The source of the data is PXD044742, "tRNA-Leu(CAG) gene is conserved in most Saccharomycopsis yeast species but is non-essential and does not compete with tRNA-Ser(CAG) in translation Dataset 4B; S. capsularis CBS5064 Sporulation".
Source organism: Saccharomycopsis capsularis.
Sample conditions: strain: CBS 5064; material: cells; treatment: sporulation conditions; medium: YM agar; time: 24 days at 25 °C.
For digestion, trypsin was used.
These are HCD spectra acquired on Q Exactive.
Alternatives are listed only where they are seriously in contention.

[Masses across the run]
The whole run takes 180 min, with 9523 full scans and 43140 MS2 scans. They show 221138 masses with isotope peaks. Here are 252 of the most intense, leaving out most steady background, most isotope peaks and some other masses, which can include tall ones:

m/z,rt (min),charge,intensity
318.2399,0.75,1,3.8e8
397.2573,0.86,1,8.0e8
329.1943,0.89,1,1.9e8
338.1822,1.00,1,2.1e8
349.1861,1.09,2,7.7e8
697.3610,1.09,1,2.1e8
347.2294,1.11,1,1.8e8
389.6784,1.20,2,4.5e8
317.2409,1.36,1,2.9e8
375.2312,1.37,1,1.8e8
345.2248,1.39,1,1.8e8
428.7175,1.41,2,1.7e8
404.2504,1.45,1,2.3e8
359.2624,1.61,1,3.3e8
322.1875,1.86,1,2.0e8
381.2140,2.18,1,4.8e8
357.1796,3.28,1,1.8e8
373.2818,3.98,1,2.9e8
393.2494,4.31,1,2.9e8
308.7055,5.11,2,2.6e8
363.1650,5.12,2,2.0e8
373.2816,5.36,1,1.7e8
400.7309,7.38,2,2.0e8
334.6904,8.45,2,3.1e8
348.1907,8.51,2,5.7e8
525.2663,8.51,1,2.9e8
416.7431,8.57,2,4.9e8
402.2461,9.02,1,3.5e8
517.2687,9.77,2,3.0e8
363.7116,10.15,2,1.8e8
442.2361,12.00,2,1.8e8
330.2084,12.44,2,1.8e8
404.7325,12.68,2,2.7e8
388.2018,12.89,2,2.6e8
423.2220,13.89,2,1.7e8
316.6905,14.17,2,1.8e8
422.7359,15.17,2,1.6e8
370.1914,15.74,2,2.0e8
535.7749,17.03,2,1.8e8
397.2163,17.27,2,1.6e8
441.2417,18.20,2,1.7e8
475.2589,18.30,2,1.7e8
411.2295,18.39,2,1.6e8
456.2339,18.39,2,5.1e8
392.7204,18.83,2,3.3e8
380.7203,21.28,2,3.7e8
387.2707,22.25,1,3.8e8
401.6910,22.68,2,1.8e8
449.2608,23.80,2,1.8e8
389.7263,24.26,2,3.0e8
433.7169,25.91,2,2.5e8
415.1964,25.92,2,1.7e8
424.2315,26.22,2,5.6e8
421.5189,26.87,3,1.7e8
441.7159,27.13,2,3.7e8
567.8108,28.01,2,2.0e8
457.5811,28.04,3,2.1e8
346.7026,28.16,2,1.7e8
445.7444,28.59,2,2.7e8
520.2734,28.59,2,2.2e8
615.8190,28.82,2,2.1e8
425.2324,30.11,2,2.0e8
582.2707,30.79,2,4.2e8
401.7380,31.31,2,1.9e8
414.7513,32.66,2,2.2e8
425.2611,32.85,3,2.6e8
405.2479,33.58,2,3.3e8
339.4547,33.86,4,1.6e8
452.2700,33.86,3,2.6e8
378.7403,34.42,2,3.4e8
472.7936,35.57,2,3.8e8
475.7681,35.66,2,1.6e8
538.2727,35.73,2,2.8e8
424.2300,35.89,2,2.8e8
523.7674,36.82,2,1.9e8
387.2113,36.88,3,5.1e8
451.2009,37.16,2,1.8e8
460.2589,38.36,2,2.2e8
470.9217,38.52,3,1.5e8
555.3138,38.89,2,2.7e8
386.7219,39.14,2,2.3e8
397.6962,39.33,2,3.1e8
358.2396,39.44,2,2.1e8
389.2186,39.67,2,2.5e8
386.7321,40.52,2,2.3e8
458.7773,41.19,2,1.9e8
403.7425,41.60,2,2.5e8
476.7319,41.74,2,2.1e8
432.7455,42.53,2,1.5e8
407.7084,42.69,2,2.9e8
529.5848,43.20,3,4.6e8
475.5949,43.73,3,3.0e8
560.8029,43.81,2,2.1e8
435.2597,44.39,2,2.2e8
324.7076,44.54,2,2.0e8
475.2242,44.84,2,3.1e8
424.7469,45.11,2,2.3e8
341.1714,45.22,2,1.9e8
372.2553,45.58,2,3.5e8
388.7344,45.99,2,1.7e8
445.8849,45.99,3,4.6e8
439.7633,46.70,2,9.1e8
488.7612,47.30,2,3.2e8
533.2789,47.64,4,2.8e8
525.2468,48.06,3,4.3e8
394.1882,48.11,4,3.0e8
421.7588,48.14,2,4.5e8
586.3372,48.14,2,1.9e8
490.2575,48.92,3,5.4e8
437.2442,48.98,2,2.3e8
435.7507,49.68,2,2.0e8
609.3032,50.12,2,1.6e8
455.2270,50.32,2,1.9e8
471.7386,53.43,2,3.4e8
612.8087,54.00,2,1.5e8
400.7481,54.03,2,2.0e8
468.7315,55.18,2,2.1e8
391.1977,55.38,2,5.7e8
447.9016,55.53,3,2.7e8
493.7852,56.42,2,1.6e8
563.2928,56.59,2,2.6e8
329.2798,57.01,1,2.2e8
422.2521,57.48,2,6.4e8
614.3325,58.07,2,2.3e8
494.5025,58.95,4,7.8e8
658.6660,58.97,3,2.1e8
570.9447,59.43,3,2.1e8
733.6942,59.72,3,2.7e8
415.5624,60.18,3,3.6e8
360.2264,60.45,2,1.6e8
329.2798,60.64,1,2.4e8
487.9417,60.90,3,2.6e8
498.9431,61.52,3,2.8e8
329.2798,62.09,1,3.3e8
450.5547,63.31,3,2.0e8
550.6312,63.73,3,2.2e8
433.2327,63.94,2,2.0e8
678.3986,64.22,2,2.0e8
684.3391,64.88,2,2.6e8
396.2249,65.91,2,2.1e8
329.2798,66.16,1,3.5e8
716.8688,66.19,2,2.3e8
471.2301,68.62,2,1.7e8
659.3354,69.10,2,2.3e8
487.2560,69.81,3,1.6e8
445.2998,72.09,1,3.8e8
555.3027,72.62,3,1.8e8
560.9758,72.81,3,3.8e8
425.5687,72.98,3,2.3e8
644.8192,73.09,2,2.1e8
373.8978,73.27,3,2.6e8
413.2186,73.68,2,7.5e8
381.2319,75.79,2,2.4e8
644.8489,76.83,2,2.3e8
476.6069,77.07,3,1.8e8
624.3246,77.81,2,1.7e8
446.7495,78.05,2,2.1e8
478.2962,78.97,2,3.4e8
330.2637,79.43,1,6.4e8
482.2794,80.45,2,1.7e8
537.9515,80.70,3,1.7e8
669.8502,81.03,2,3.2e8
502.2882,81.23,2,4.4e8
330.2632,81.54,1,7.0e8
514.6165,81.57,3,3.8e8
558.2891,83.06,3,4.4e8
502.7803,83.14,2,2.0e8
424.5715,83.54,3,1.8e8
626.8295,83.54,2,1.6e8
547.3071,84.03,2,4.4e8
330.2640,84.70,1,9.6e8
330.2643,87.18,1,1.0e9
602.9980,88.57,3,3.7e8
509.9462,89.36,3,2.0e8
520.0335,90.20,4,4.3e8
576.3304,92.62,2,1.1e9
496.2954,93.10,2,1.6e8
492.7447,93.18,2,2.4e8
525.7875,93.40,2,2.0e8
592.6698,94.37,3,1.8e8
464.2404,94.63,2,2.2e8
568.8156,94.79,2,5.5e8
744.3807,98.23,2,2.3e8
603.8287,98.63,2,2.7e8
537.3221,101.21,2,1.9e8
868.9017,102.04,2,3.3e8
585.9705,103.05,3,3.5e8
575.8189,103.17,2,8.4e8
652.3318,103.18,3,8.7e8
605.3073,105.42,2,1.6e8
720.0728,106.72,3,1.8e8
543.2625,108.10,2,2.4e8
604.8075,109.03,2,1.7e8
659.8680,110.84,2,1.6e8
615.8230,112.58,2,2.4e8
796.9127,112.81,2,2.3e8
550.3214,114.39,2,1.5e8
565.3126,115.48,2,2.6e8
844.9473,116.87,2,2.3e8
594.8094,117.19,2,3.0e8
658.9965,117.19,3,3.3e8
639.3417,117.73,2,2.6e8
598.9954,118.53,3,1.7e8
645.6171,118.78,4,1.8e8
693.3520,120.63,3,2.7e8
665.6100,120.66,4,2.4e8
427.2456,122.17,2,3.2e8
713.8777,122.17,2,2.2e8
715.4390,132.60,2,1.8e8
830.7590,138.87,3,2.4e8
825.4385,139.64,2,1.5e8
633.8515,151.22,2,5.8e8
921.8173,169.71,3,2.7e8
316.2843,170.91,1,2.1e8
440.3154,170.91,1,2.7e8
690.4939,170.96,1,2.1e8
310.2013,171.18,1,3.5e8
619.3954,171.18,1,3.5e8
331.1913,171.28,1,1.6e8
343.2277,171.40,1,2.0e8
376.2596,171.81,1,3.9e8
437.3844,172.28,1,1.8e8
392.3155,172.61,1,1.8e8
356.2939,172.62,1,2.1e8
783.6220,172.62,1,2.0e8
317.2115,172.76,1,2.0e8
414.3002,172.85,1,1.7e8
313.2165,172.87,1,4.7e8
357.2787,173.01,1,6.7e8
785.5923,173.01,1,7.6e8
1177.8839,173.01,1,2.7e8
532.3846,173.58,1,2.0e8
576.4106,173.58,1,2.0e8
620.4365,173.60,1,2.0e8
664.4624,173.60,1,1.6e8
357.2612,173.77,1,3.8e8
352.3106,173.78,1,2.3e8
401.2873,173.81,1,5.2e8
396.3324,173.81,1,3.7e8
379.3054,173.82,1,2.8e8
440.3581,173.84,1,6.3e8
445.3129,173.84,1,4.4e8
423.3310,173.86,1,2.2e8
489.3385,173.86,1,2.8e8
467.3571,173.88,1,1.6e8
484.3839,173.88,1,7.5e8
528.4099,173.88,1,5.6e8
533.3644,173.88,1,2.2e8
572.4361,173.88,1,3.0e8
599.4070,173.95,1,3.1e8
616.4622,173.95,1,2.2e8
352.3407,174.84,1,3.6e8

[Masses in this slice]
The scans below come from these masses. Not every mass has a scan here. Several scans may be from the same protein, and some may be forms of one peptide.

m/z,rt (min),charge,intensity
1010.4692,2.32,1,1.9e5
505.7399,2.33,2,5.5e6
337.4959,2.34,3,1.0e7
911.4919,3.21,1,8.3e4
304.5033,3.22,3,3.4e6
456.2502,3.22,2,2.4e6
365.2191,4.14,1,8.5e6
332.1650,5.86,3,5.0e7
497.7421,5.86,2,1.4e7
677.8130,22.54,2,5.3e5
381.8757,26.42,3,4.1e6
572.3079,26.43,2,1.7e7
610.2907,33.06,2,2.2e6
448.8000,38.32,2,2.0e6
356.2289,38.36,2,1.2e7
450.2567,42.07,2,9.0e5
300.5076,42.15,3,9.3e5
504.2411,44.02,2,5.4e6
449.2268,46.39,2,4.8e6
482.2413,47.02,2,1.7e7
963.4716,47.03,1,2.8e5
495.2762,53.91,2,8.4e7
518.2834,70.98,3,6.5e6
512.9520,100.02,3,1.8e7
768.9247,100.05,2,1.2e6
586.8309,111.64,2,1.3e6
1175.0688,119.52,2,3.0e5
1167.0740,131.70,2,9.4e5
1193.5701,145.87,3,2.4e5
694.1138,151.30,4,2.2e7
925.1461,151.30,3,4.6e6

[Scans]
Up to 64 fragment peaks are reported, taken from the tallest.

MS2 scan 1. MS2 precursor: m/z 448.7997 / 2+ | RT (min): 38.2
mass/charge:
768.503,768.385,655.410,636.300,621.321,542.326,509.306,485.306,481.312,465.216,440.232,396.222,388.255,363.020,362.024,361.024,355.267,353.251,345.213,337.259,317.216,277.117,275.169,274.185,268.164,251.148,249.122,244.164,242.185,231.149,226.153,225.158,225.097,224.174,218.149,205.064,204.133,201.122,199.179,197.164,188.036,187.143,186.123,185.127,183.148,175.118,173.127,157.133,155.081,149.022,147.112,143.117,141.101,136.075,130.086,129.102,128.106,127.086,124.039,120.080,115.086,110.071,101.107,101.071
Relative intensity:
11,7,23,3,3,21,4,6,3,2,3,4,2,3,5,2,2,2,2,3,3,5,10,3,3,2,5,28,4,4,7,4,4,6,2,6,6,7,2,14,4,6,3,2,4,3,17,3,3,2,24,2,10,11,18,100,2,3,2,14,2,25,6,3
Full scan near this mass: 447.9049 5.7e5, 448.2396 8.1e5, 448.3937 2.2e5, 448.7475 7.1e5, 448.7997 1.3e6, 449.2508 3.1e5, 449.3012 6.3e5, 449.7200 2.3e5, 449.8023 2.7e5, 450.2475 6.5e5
Possible identities:
- KLIGPLGAK | almost certain
From: thioredoxin-dependent peroxiredoxin (DASC09_010640, A0AAV5QGE9, Saccharomycopsis crataegensis)
What each peak is: y1 147.11; y2 218.15; y3 275.17; y4 388.26; y5 485.31; y6 542.33; y7 655.41; b2 242.19; b3 355.27; y1-H2O 129.10; y1-NH3 130.09; y2-NH3 201.12; b2-H2O 224.17; b2-NH3 225.16; b3-H2O 337.26; a1 101.11; IGP internal 268.16

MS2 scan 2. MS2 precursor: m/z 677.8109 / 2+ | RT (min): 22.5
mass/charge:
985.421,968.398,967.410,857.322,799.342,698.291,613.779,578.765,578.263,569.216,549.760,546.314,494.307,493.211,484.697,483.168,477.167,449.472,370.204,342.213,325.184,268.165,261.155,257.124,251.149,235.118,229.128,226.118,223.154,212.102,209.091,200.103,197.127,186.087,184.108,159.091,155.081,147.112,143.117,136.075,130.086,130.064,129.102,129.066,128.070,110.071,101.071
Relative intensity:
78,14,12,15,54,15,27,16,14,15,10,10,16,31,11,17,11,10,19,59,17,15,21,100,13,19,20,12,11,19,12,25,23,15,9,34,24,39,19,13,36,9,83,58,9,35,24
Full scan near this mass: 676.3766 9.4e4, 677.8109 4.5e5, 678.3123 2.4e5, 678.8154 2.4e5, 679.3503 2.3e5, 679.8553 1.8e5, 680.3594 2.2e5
Possible identities: unidentified

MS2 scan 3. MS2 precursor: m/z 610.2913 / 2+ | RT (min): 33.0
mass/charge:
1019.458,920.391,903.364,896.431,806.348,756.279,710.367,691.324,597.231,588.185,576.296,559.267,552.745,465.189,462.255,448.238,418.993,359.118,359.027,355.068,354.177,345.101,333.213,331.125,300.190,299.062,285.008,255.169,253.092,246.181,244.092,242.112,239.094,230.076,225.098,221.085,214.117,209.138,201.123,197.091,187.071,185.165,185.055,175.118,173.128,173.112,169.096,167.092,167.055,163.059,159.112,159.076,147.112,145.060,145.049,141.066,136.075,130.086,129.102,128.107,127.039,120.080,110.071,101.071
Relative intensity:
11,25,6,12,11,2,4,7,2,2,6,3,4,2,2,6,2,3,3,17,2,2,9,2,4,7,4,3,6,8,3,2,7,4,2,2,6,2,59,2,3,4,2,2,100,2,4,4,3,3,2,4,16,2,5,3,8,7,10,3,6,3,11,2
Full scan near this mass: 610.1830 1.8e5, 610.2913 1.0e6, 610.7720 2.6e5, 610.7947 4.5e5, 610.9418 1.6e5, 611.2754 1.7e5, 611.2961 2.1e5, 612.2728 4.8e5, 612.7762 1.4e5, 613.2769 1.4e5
Possible identities:
- SLVNDDQDSVK | almost certain
From: Protein phosphatase 2A structural subunit (DASC09_000240, A0AAV5QED0, Saccharomycopsis crataegensis)
What each peak is: y1 147.11; y2 246.18; y3 333.21; y4 448.24; y5 576.30; y6 691.32; y7 806.35; y8 920.39; y9 1019.46; b2 201.12; b3 300.19; y1-H2O 129.10; y1-NH3 130.09; y5-NH3 559.27; y8-NH3 903.36; a2 173.13; VN internal 214.12; ND internal 230.08; DQ internal 244.09; QDS internal 331.13; NDD internal 345.10; DDQ internal 359.12; Q immonium 101.07

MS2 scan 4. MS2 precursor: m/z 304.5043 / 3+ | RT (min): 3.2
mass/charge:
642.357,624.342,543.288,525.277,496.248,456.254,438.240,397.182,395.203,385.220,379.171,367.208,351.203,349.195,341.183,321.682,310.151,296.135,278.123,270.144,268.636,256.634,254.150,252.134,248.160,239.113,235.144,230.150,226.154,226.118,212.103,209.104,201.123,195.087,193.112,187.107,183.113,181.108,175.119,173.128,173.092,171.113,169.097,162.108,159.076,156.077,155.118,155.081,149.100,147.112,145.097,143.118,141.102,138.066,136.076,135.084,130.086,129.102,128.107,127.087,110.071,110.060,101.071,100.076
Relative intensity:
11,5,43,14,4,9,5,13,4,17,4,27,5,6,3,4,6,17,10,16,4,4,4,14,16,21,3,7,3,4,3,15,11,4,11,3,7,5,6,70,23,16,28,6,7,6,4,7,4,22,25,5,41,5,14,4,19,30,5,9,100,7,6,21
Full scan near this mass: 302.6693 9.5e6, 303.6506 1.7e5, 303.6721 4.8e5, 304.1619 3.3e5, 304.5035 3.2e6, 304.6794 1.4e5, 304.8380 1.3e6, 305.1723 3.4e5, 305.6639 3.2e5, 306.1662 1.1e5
Possible identities:
- PGTLSAHTK | almost certain
From: Elongation factor Tu (DASC09_044980, A0AAV5QQH5, Saccharomycopsis crataegensis)
What each peak is: y1 147.11; y2 248.16; y3 385.22; y3++ 193.11; y5 543.29; b2 155.08; y1-H2O 129.10; y1-NH3 130.09; y2-H2O 230.15; y3-H2O 367.21; y5-H2O 525.28; b4-H2O 351.20; a2 127.09; precursor++ 456.25; SAH-H2O internal 278.12; SAH internal 296.14; AHT internal 310.15; SAHT internal 397.18; H immonium 110.07

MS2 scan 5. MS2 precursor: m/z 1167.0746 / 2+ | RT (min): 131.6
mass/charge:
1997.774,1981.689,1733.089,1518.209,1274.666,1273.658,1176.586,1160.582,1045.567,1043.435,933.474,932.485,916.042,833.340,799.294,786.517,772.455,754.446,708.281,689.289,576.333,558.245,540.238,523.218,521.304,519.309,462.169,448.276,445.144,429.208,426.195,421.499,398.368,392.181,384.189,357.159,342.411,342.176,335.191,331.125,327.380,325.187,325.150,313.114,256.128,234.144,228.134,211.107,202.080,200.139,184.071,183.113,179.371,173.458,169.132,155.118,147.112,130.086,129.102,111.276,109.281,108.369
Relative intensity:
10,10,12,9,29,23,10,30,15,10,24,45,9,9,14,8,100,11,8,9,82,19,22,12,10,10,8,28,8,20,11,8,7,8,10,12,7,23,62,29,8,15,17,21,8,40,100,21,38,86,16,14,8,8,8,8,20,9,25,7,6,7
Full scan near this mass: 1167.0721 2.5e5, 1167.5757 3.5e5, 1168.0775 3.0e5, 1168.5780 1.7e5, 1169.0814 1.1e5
Possible identities:
- NINSEMSGNIIDLC(+57.02)PVGALTSK | almost certain
From: NADH-ubiquinone oxidoreductase 78 kDa subunit, mitochondrial (DASC09_024410, A0AAV5QKI3, Saccharomycopsis crataegensis)
What each peak is: y1 147.11; y2 234.14; y3 335.19; y4 448.28; y5 519.31; y6 576.33; y8 772.46; y9 932.49; y10 1045.57; b2 228.13; b3 342.18; b4 429.21; b5 558.25; b6 689.29; b8 833.34; y1-H2O 129.10; y1-NH3 130.09; y8-H2O 754.45; b2-NH3 211.11; b3-NH3 325.15; b5-H2O 540.24; b10-NH3 1043.44; a2 200.14; NS-H2O internal 184.07; NS internal 202.08; NSE-H2O internal 313.11; PVGA internal 325.19; NSE internal 331.13; C(+57.02)PV internal 357.16

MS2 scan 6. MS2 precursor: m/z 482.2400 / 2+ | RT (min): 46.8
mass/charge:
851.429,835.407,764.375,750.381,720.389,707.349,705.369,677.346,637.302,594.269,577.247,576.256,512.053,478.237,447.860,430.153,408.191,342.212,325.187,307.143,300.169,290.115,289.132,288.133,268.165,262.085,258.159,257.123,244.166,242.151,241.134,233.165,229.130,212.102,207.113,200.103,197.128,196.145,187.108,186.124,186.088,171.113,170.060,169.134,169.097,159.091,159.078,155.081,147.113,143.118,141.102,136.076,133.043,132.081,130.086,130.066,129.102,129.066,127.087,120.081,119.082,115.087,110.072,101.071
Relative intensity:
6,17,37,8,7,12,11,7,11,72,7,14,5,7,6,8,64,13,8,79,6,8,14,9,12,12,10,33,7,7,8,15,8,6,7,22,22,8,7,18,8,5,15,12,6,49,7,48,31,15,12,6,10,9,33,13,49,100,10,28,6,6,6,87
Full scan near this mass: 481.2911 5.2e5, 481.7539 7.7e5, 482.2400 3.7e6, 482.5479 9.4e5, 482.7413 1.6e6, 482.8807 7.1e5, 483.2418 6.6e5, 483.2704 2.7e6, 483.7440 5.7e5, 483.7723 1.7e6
Possible identities:
- GAAGIWTC(+57.02)K | almost certain
From: Ribosomal 60S subunit protein L43B (DASC09_003020, A0AAV5QE85, Saccharomycopsis crataegensis)
What each peak is: y1 147.11; y2 307.14; y3 408.19; y4 594.27; y5 707.35; y6 764.38; y7 835.41; b2 129.07; b3 200.10; b4 257.12; y1-H2O 129.10; y1-NH3 130.09; y2-H2O 289.13; y2-NH3 290.12; y4-H2O 576.26; y4-NH3 577.25; a2 101.07; a4 229.13; GI-CO internal 143.12; GI internal 171.11; AGI internal 242.15; TC(+57.02) internal 262.09; WT internal 288.13; IW internal 300.17; C(cam) immonium 133.04; W immonium 159.09

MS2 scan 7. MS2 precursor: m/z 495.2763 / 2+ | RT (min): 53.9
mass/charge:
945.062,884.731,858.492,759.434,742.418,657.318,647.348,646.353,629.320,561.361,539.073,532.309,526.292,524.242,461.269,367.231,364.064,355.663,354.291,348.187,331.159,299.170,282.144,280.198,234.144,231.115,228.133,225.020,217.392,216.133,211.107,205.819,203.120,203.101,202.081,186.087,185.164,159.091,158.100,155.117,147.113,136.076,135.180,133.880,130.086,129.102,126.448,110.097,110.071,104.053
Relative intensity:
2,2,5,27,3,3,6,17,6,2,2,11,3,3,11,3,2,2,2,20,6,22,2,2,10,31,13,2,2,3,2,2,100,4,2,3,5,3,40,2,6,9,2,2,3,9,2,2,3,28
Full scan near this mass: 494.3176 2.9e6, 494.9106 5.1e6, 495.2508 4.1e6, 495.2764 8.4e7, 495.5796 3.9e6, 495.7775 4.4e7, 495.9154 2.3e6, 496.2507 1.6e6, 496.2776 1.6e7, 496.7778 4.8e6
Possible identities:
- MVINALNSK | almost certain
From: Malate synthase (DASC09_033180, A0AAV5QMI8, Saccharomycopsis crataegensis)
What each peak is: y1 147.11; y2 234.14; y3 348.19; y4 461.27; y5 532.31; y6 646.35; y7 759.43; y8 858.49; b2 231.12; y1-H2O 129.10; y1-NH3 130.09; y2-H2O 216.13; y3-NH3 331.16; y6-NH3 629.32; y7-NH3 742.42; a2 203.12; NA internal 186.09; NS internal 202.08; IN internal 228.13; INA internal 299.17; M immonium 104.05

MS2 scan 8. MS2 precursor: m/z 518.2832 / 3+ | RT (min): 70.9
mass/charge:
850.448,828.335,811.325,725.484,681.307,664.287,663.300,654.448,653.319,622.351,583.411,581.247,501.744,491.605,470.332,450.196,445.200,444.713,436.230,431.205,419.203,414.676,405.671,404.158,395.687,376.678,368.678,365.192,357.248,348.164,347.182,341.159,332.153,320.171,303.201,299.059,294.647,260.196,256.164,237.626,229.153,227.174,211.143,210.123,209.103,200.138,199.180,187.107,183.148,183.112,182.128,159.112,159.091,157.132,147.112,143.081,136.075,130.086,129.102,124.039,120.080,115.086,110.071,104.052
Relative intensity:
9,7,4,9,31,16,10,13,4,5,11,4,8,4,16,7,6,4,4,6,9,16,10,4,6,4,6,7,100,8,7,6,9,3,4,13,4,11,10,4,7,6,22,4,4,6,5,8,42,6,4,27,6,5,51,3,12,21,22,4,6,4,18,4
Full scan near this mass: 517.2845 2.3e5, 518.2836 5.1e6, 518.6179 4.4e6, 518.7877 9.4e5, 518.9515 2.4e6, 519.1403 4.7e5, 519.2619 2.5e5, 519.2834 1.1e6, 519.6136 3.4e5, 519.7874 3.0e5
Possible identities:
- QVHAMGGM(+15.99)AALIPIK | almost certain
From: Malate synthase (DASC09_033180, A0AAV5QMI8, Saccharomycopsis crataegensis)
What each peak is: y1 147.11; y2 260.20; y3 357.25; y4 470.33; y5 583.41; y6 654.45; y7 725.48; b3 365.19; b4 436.23; b7 681.31; b7++ 341.16; b8 828.34; b8++ 414.68; b9++ 450.20; y1-H2O 129.10; y1-NH3 130.09; b2-H2O 210.12; b3-H2O 347.18; b3-NH3 348.16; b4-NH3 419.20; b7-H2O 663.30; b7-NH3 664.29; b7-H2O++ 332.15; b8-NH3 811.33; b8-H2O++ 405.67; a2 200.14; a7 653.32; AA-CO internal 115.09; AA internal 143.08; IP-CO internal 183.15; LI-CO internal 199.18; HA internal 209.10; IP internal 211.14; LI internal 227.17; AAL internal 256.16; M immonium 104.05; H immonium 110.07

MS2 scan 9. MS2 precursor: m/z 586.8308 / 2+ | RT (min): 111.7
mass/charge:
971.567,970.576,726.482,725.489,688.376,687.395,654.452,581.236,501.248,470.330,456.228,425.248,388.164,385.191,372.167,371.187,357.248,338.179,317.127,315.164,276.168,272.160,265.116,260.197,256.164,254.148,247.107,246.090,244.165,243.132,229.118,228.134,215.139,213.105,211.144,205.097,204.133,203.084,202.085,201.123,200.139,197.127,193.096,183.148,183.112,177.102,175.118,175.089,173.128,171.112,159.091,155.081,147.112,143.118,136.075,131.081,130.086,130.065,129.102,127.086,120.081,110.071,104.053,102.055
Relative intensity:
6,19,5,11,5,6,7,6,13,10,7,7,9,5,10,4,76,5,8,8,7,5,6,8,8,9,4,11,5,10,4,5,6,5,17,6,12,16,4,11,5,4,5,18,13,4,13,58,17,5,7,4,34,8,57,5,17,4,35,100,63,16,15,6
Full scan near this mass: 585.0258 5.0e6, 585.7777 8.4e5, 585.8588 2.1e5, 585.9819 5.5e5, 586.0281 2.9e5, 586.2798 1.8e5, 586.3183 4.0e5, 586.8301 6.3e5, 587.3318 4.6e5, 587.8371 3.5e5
Against scan 8, this peptide measures about 380.18 Da lighter. Recurring here: that scan's y1, y2, y3, y4, y6 and y7.
Possible identities:
- AMGGMAALIPIK | almost certain
From: Malate synthase (DASC09_033180, A0AAV5QMI8, Saccharomycopsis crataegensis)
What each peak is: y1 147.11; y2 260.20; y3 357.25; y4 470.33; y6 654.45; y7 725.49; y10 970.58; b2 203.08; b4 317.13; y1-H2O 129.10; y1-NH3 130.09; a2 175.09; MGG internal 246.09; AAL internal 256.16; M immonium 104.05

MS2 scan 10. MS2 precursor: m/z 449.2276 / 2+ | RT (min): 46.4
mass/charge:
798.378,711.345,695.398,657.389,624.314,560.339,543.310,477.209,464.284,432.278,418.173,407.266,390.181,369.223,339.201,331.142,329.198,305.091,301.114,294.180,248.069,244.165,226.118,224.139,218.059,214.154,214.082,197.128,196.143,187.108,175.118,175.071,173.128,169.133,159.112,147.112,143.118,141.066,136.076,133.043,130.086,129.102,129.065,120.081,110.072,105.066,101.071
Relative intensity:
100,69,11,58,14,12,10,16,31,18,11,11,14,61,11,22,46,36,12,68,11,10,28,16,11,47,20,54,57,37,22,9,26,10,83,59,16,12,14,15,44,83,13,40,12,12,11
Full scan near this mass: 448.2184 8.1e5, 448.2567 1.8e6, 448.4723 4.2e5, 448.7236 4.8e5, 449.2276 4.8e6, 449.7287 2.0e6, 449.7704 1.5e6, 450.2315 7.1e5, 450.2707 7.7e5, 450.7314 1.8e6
Possible identities:
- VSSC(+57.02)GLFK | almost certain
From: Protein phosphatase 2A structural subunit (DASC09_000240, A0AAV5QED0, Saccharomycopsis crataegensis)
What each peak is: y1 147.11; y2 294.18; y3 407.27; y4 464.28; y5 624.31; y6 711.35; y7 798.38; b2 187.11; y1-H2O 129.10; y1-NH3 130.09; a2 159.11; SC(+57.02)G internal 305.09; C(+57.02)GL internal 331.14; SC(+57.02)GL internal 418.17; F immonium 120.08; C(cam) immonium 133.04

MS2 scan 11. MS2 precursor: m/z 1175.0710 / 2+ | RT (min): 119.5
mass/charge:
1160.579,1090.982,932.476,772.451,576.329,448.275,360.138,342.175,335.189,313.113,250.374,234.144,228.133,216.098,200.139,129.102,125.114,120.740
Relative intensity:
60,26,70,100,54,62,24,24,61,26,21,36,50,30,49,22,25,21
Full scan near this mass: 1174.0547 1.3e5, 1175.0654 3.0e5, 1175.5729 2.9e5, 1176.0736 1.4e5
Compared with scan 5, the neutral mass is about 15.99 Da heavier. The peaks in common include scan 5's b2, b3, y2, y3, y4, y6, y8 and y9.
Possible identities:
- NINSEM(+15.99)SGNIIDLC(+57.02)PVGALTSK | highly likely
From: NADH-ubiquinone oxidoreductase 78 kDa subunit, mitochondrial (DASC09_024410, A0AAV5QKI3, Saccharomycopsis crataegensis)
What each peak is: y2 234.14; y3 335.19; y4 448.28; y6 576.33; y8 772.45; y9 932.48; y11 1160.58; b2 228.13; b3 342.18; y1-H2O 129.10; a2 200.14

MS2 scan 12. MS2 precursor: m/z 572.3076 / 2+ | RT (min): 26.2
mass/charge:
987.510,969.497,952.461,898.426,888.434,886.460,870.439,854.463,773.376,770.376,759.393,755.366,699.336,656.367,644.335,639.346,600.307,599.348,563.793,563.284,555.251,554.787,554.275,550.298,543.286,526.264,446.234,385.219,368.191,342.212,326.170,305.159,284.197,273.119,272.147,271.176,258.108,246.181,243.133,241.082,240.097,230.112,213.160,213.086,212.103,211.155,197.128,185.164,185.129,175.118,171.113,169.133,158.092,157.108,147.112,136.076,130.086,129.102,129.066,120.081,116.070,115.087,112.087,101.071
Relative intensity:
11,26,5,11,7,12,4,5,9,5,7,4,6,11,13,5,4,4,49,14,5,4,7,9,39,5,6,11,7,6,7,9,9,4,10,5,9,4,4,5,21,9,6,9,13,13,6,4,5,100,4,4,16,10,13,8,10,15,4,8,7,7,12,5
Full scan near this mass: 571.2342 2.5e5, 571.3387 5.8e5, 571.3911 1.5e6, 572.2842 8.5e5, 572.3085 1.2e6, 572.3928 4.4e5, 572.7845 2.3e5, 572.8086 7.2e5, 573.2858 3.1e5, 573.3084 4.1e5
Possible identities:
- RVEITGPTDR | almost certain
From: Malate synthase (DASC09_033180, A0AAV5QMI8, Saccharomycopsis crataegensis)
What each peak is: y1 175.12; y7 759.39; y8 888.43; y9 987.51; b3 385.22; b5 599.35; b6 656.37; b8 854.46; b9 969.50; y1-H2O 157.11; y1-NH3 158.09; y2-NH3 273.12; y8-H2O 870.44; b3-NH3 368.19; b6-NH3 639.35; b9-NH3 952.46; precursor-NH3++ 563.79; R-NH3 immonium 112.09

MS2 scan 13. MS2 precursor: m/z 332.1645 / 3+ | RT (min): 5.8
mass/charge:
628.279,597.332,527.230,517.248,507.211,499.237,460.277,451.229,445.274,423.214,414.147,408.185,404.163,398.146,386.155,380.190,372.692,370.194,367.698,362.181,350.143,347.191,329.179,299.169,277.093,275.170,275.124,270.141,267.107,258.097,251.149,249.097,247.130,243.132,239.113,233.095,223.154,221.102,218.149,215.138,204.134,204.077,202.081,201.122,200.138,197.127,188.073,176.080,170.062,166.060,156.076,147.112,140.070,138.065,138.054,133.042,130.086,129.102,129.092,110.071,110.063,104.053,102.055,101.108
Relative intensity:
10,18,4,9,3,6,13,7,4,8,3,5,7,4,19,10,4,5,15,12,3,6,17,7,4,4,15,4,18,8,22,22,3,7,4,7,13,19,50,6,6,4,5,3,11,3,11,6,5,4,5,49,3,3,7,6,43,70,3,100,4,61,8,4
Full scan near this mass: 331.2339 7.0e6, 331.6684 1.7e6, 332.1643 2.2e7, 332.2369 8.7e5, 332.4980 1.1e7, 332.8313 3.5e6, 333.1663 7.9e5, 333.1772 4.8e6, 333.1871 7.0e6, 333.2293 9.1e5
Possible identities:
- MEHHLEAK | almost certain
From: Malate synthase (DASC09_033180, A0AAV5QMI8, Saccharomycopsis crataegensis)
What each peak is: y1 147.11; y2 218.15; y3 347.19; y4 460.28; y5 597.33; y5++ 299.17; y6++ 367.70; b3 398.15; y1-H2O 129.10; y1-NH3 130.09; y2-H2O 200.14; y2-NH3 201.12; y3-H2O 329.18; y7-H2O++ 423.21; a2 233.10; LE-CO internal 215.14; HL-CO internal 223.15; EH-CO internal 239.11; LE internal 243.13; HH-CO internal 247.13; EH-H2O internal 249.10; HL internal 251.15; EH internal 267.11; HH internal 275.12; HLE-H2O internal 362.18; HLE internal 380.19; EHH-H2O internal 386.16; EHH internal 404.16; HLEA internal 451.23; EHHL internal 517.25; K immonium 101.11; E immonium 102.06; M immonium 104.05; H immonium 110.07

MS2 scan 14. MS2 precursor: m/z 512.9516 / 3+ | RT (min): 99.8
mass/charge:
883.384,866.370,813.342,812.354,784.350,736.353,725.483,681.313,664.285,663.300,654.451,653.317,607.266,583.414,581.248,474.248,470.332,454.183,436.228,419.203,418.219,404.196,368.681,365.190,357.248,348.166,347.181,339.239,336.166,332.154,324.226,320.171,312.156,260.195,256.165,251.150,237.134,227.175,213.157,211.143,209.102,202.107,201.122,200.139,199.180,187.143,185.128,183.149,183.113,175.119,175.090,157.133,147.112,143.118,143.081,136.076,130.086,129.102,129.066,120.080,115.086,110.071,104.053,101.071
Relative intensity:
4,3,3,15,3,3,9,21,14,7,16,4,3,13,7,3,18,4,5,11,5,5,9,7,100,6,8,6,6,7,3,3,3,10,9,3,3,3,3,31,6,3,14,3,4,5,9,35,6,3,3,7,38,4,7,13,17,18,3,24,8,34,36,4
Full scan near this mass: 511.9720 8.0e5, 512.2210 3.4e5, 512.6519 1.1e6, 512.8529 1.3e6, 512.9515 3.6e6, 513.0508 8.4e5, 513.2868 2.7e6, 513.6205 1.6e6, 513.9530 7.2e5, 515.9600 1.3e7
Compared with scan 8, this peptide measures about 15.99 Da lighter. The peaks in common include that scan's b7, y1, y2, y3, y4, y5, y6 and y7. Moved by the same mass: scan 8's b8 to 812.35.
Possible identities:
- QVHAMGGMAALIPIK | almost certain
From: Malate synthase (DASC09_033180, A0AAV5QMI8, Saccharomycopsis crataegensis)
What each peak is: y1 147.11; y2 260.20; y3 357.25; y4 470.33; y5 583.41; y6 654.45; y7 725.48; b3 365.19; b4 436.23; b7 681.31; b8 812.35; b9 883.38; y1-H2O 129.10; y1-NH3 130.09; y3-H2O 339.24; b3-H2O 347.18; b3-NH3 348.17; b4-H2O 418.22; b4-NH3 419.20; b6-NH3 607.27; b7-H2O 663.30; b7-NH3 664.29; b7-H2O++ 332.15; b9-NH3 866.37; a1 101.07; a2 200.14; a7 653.32; a8 784.35; AA-CO internal 115.09; AA internal 143.08; AL-CO internal 157.13; IP-CO internal 183.15; AL internal 185.13; LI-CO internal 199.18; HA internal 209.10; IP internal 211.14; LI internal 227.18; VH internal 237.13; AAL internal 256.17; LIP internal 324.23; M immonium 104.05; H immonium 110.07

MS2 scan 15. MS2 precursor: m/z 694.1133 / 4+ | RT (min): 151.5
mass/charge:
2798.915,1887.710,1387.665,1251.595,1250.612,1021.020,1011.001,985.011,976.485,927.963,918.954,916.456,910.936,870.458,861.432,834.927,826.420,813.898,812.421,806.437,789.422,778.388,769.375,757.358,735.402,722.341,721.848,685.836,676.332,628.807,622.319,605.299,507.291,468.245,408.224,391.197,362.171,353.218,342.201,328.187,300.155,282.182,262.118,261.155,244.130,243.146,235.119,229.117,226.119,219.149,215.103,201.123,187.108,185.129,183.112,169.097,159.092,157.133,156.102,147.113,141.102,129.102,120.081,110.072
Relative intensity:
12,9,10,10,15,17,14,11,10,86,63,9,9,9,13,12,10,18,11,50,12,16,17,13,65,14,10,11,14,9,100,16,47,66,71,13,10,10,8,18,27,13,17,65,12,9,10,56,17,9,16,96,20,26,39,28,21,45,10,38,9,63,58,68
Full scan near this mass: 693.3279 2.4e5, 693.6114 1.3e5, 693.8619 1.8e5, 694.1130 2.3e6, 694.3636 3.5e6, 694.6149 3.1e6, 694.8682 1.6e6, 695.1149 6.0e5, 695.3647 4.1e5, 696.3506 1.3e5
Possible identities:
- EVLAGHDGTWIAHPAIADIALDVFNK | almost certain
From: Malate synthase (DASC09_033180, A0AAV5QMI8, Saccharomycopsis crataegensis)
What each peak is: y1 147.11; y2 261.16; y3 408.22; y4 507.29; y5 622.32; y6 735.40; y7 806.44; b2 229.12; b3 342.20; b7 722.34; b12 1250.61; b13 1387.67; b15++ 778.39; b16++ 834.93; b18++ 927.96; y1-H2O 129.10; y2-H2O 243.15; y2-NH3 244.13; y3-NH3 391.20; y5-NH3 605.30; b15-H2O++ 769.38; b17-H2O++ 861.43; b18-H2O++ 918.95; b20-H2O++ 1011.00; a2 201.12; PA-CO internal 141.10; LA-CO internal 157.13; PA internal 169.10; LA internal 185.13; DV-CO internal 187.11; DV internal 215.10; HP internal 235.12; FN internal 262.12; PAI internal 282.18; IAD internal 300.16; LDV internal 328.19; PAIA internal 353.22; DVF internal 362.17; PAIAD internal 468.25; H immonium 110.07; F immonium 120.08; W immonium 159.09

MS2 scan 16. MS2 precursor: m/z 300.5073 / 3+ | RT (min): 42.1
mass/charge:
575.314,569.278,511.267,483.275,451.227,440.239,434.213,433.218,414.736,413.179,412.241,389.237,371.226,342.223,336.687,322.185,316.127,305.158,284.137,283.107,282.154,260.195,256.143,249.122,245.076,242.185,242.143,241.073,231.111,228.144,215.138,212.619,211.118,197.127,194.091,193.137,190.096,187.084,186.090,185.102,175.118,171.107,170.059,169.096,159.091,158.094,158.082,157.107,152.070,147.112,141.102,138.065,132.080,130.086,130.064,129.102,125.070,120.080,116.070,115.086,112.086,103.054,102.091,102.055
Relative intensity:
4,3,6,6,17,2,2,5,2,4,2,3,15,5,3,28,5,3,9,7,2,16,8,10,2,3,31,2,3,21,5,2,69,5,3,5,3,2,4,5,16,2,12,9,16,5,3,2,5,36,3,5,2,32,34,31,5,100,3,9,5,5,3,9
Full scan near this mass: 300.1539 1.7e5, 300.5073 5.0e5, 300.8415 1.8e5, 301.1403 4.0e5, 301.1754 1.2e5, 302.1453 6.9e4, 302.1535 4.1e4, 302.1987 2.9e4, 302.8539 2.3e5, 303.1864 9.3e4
Possible identities:
- ARPWELK | almost certain
From: NADH-ubiquinone oxidoreductase 78 kDa subunit, mitochondrial (DASC09_024410, A0AAV5QKI3, Saccharomycopsis crataegensis)
What each peak is: y1 147.11; y2 260.20; y3 389.24; y4 575.31; y5++ 336.69; y6++ 414.74; b2 228.14; b4++ 256.14; y1-H2O 129.10; y1-NH3 130.09; y2-H2O 242.19; y3-H2O 371.23; b2-NH3 211.12; PWE internal 413.18; RPW internal 440.24; RPWE internal 569.28; E immonium 102.06; R-NH3 immonium 112.09; W immonium 159.09

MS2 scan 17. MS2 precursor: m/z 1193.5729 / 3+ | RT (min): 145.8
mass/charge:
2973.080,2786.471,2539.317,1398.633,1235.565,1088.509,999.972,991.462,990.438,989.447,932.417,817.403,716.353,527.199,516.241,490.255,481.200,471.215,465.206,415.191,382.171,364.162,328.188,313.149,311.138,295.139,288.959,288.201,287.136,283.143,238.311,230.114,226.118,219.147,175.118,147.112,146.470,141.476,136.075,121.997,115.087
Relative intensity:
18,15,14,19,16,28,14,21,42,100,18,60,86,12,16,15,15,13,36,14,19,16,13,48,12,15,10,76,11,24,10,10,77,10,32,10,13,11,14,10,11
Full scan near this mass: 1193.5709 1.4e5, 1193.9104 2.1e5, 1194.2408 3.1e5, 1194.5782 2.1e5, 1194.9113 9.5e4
Possible identities:
- QTPAETGDLVLDLDLPQSSTVYFVGDTPESDIR | highly likely
From: Phosphatidyl synthase (DASC09_042110, A0AAV5QQN8, Saccharomycopsis crataegensis)
What each peak is: y1 175.12; y2 288.20; y4 490.26; y6 716.35; y7 817.40; y8 932.42; y9 989.45; y10 1088.51; y11 1235.57; y12 1398.63; b2 230.11; PQ internal 226.12; YF-CO internal 283.14; PQS-H2O internal 295.14; YF internal 311.14; PQS internal 313.15; Y immonium 136.08

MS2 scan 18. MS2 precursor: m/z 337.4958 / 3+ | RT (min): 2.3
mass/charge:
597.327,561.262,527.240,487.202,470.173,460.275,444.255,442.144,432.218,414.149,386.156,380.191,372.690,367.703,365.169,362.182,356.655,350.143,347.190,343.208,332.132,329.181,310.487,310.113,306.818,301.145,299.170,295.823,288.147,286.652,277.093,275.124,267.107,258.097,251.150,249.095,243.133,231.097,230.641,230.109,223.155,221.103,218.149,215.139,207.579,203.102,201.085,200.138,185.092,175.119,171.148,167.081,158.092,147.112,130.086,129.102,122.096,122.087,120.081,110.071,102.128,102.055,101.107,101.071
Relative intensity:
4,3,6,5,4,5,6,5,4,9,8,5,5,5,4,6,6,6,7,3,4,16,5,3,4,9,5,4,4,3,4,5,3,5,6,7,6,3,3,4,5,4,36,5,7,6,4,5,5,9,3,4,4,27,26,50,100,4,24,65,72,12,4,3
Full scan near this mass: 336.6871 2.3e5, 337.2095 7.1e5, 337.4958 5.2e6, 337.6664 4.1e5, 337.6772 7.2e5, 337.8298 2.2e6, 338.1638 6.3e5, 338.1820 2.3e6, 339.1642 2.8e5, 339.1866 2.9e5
Compared with scan 13, the neutral mass is about 15.99 Da heavier. Recurring here: scan 13's y1, y2, y3, y4, y5, y5++ and y6++. Shifted by that mass: that scan's b3 to 414.15.
Possible identities:
- M(+15.99)EHHLEAK | almost certain
From: Malate synthase (DASC09_033180, A0AAV5QMI8, Saccharomycopsis crataegensis)
What each peak is: y1 147.11; y2 218.15; y3 347.19; y4 460.28; y4++ 230.64; y5 597.33; y5++ 299.17; y6++ 367.70; y7++ 432.22; b3 414.15; b3++ 207.58; y1-H2O 129.10; y1-NH3 130.09; y2-H2O 200.14; y3-H2O 329.18; b3-CH4SO 350.14; b4-CH4SO 487.20; a2 249.10; HLE-H2O internal 362.18; HLE internal 380.19; K immonium 101.11; E immonium 102.06; H immonium 110.07

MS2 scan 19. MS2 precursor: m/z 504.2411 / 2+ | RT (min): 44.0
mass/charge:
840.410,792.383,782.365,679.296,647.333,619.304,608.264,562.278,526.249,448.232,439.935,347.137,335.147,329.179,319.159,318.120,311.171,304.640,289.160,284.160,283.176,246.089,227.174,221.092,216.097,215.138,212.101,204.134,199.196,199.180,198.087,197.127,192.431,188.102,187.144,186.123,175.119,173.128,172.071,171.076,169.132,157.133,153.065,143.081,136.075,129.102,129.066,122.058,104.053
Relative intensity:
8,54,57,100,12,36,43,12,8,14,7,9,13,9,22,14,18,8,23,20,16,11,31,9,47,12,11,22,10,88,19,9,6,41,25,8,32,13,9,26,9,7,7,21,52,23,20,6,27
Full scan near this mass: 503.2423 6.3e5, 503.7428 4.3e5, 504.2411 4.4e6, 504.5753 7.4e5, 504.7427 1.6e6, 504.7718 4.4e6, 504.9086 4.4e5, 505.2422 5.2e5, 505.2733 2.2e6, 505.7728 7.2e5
Possible identities:
- NTLAC(+57.02)LC(+57.02)R | almost certain
From: Succinate dehydrogenase [ubiquinone] iron-sulfur subunit, mitochondrial (DASC09_049150, A0AAV5QSM2, Saccharomycopsis crataegensis)
What each peak is: y1 175.12; y2 335.15; y3 448.23; y4 608.26; y4++ 304.64; y5 679.30; y6 792.38; b2 216.10; b3 329.18; y2-NH3 318.12; b2-H2O 198.09; b3-H2O 311.17; a2 188.10

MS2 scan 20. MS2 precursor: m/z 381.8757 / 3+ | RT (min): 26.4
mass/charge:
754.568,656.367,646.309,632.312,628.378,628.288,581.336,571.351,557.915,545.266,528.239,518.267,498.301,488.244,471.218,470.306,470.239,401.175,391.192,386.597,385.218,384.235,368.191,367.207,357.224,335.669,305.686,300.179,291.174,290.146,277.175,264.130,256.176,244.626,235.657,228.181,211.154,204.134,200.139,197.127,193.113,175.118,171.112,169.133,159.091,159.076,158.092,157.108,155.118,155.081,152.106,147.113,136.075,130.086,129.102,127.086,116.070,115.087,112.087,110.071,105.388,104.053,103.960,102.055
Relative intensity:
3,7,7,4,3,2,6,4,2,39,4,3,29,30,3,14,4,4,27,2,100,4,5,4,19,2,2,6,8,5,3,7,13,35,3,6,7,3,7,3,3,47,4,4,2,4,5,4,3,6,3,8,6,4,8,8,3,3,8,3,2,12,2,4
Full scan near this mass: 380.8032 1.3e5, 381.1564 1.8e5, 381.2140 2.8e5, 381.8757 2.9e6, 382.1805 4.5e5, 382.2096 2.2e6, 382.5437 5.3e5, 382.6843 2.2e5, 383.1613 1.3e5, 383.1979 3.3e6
Same neutral mass as scan 12, in a different charge state and at about the same time. Shared peaks include scan 12's b3, b6 and y1.
Possible identities:
- RVEITGPTDR | almost certain
From: Malate synthase (DASC09_033180, A0AAV5QMI8, Saccharomycopsis crataegensis)
What each peak is: y1 175.12; y2 290.15; y3 391.19; y4 488.24; y4++ 244.63; y5 545.27; y6 646.31; b2 256.18; b3 385.22; b3++ 193.11; b4 498.30; b5++ 300.18; b6 656.37; y1-H2O 157.11; y1-NH3 158.09; y4-H2O 470.24; y4-NH3 471.22; y5-NH3 528.24; y5-H2O++ 264.13; b3-H2O 367.21; b3-NH3 368.19; b5-H2O 581.34; b5-H2O++ 291.17; a2 228.18; a3 357.22; a4 470.31; a6 628.38; GP-CO internal 127.09; GP internal 155.08; TG internal 159.08; E immonium 102.06; R-NH3 immonium 112.09

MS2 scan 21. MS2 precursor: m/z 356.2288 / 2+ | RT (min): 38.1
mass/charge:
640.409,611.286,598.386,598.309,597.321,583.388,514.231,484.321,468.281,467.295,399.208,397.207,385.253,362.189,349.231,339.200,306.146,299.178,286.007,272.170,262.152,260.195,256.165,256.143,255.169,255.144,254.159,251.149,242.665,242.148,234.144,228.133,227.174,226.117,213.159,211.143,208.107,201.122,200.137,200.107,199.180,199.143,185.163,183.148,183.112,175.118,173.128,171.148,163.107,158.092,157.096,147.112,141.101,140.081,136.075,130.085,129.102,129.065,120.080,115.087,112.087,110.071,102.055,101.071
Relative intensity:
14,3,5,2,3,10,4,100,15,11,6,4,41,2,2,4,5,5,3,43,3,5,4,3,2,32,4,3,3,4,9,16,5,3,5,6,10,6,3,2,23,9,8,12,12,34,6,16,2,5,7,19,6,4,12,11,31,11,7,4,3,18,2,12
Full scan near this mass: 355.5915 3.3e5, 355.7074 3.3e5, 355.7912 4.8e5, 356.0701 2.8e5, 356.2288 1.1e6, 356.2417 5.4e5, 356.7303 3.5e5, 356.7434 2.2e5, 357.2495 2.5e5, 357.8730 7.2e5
Possible identities:
- AGVVIPR | almost certain
From: NADH-ubiquinone oxidoreductase 78 kDa subunit, mitochondrial (DASC09_024410, A0AAV5QKI3, Saccharomycopsis crataegensis)
What each peak is: y1 175.12; y2 272.17; y3 385.25; y4 484.32; y4++ 242.67; y5 583.39; y6 640.41; b2 129.07; b3 228.13; y1-NH3 158.09; y2-H2O 254.16; y2-NH3 255.14; y4-NH3 467.30; a2 101.07; a3 200.14; GV-CO internal 129.10; GV internal 157.10; VV-CO internal 171.15; IP-CO internal 183.15; VI-CO internal 185.16; VV internal 199.14; IP internal 211.14; VI internal 213.16; GVV internal 256.17; R-NH3 immonium 112.09

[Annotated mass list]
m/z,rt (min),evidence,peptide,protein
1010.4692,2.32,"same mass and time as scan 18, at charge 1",M(+15.99)EHHLEAK,Malate synthase (A0AAV5QMI8)
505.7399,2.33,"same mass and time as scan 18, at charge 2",M(+15.99)EHHLEAK,Malate synthase (A0AAV5QMI8)
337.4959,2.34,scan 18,M(+15.99)EHHLEAK,Malate synthase (A0AAV5QMI8)
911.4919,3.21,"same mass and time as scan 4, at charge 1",PGTLSAHTK,Elongation factor Tu (A0AAV5QQH5)
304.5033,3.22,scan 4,PGTLSAHTK,Elongation factor Tu (A0AAV5QQH5)
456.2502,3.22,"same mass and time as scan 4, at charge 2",PGTLSAHTK,Elongation factor Tu (A0AAV5QQH5)
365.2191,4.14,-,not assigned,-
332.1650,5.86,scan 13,MEHHLEAK,Malate synthase (A0AAV5QMI8)
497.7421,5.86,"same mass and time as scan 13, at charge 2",MEHHLEAK,Malate synthase (A0AAV5QMI8)
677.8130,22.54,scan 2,not assigned,-
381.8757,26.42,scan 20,RVEITGPTDR,Malate synthase (A0AAV5QMI8)
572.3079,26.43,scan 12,RVEITGPTDR,Malate synthase (A0AAV5QMI8)
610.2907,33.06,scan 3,SLVNDDQDSVK,Protein phosphatase 2A structural subunit (A0AAV5QED0)
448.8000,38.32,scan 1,KLIGPLGAK,thioredoxin-dependent peroxiredoxin (A0AAV5QGE9)
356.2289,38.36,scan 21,AGVVIPR,"NADH-ubiquinone oxidoreductase 78 kDa subunit, mitochondrial (A0AAV5QKI3)"
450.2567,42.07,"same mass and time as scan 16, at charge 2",ARPWELK,"NADH-ubiquinone oxidoreductase 78 kDa subunit, mitochondrial (A0AAV5QKI3)"
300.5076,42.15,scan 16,ARPWELK,"NADH-ubiquinone oxidoreductase 78 kDa subunit, mitochondrial (A0AAV5QKI3)"
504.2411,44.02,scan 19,NTLAC(+57.02)LC(+57.02)R,"Succinate dehydrogenase [ubiquinone] iron-sulfur subunit, mitochondrial (A0AAV5QSM2)"
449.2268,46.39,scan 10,VSSC(+57.02)GLFK,Protein phosphatase 2A structural subunit (A0AAV5QED0)
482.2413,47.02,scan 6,GAAGIWTC(+57.02)K,Ribosomal 60S subunit protein L43B (A0AAV5QE85)
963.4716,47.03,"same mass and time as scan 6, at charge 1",GAAGIWTC(+57.02)K,Ribosomal 60S subunit protein L43B (A0AAV5QE85)
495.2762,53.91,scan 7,MVINALNSK,Malate synthase (A0AAV5QMI8)
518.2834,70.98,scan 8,QVHAMGGM(+15.99)AALIPIK,Malate synthase (A0AAV5QMI8)
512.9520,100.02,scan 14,QVHAMGGMAALIPIK,Malate synthase (A0AAV5QMI8)
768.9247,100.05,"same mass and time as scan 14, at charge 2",QVHAMGGMAALIPIK,Malate synthase (A0AAV5QMI8)
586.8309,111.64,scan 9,AMGGMAALIPIK,Malate synthase (A0AAV5QMI8)
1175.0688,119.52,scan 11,NINSEM(+15.99)SGNIIDLC(+57.02)PVGALTSK,"NADH-ubiquinone oxidoreductase 78 kDa subunit, mitochondrial (A0AAV5QKI3)"
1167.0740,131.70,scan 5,NINSEMSGNIIDLC(+57.02)PVGALTSK,"NADH-ubiquinone oxidoreductase 78 kDa subunit, mitochondrial (A0AAV5QKI3)"
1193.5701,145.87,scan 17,QTPAETGDLVLDLDLPQSSTVYFVGDTPESDIR,Phosphatidyl synthase (A0AAV5QQN8)
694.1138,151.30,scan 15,EVLAGHDGTWIAHPAIADIALDVFNK,Malate synthase (A0AAV5QMI8)
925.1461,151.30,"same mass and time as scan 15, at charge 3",EVLAGHDGTWIAHPAIADIALDVFNK,Malate synthase (A0AAV5QMI8)

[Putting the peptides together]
- Scans 3 and 10: 2 peptides of Protein phosphatase 2A structural subunit (DASC09_000240, A0AAV5QED0, Saccharomycopsis crataegensis). These scans cover residues 157-164 and 244-254 of its 719 residues.
- Scans 5, 11, 16 and 21: 3 peptides of NADH-ubiquinone oxidoreductase 78 kDa subunit, mitochondrial (DASC09_024410, A0AAV5QKI3, Saccharomycopsis crataegensis). These scans cover residues 55-61, 214-235 and 241-247 of its 728 residues.
- Scans 7, 8, 9, 12, 13, 14, 15, 18 and 20: 6 peptides of Malate synthase (DASC09_033180, A0AAV5QMI8, Saccharomycopsis crataegensis). These scans cover residues 96-105, 107-115, 224-231, 331-345 and 365-390 of its 554 residues.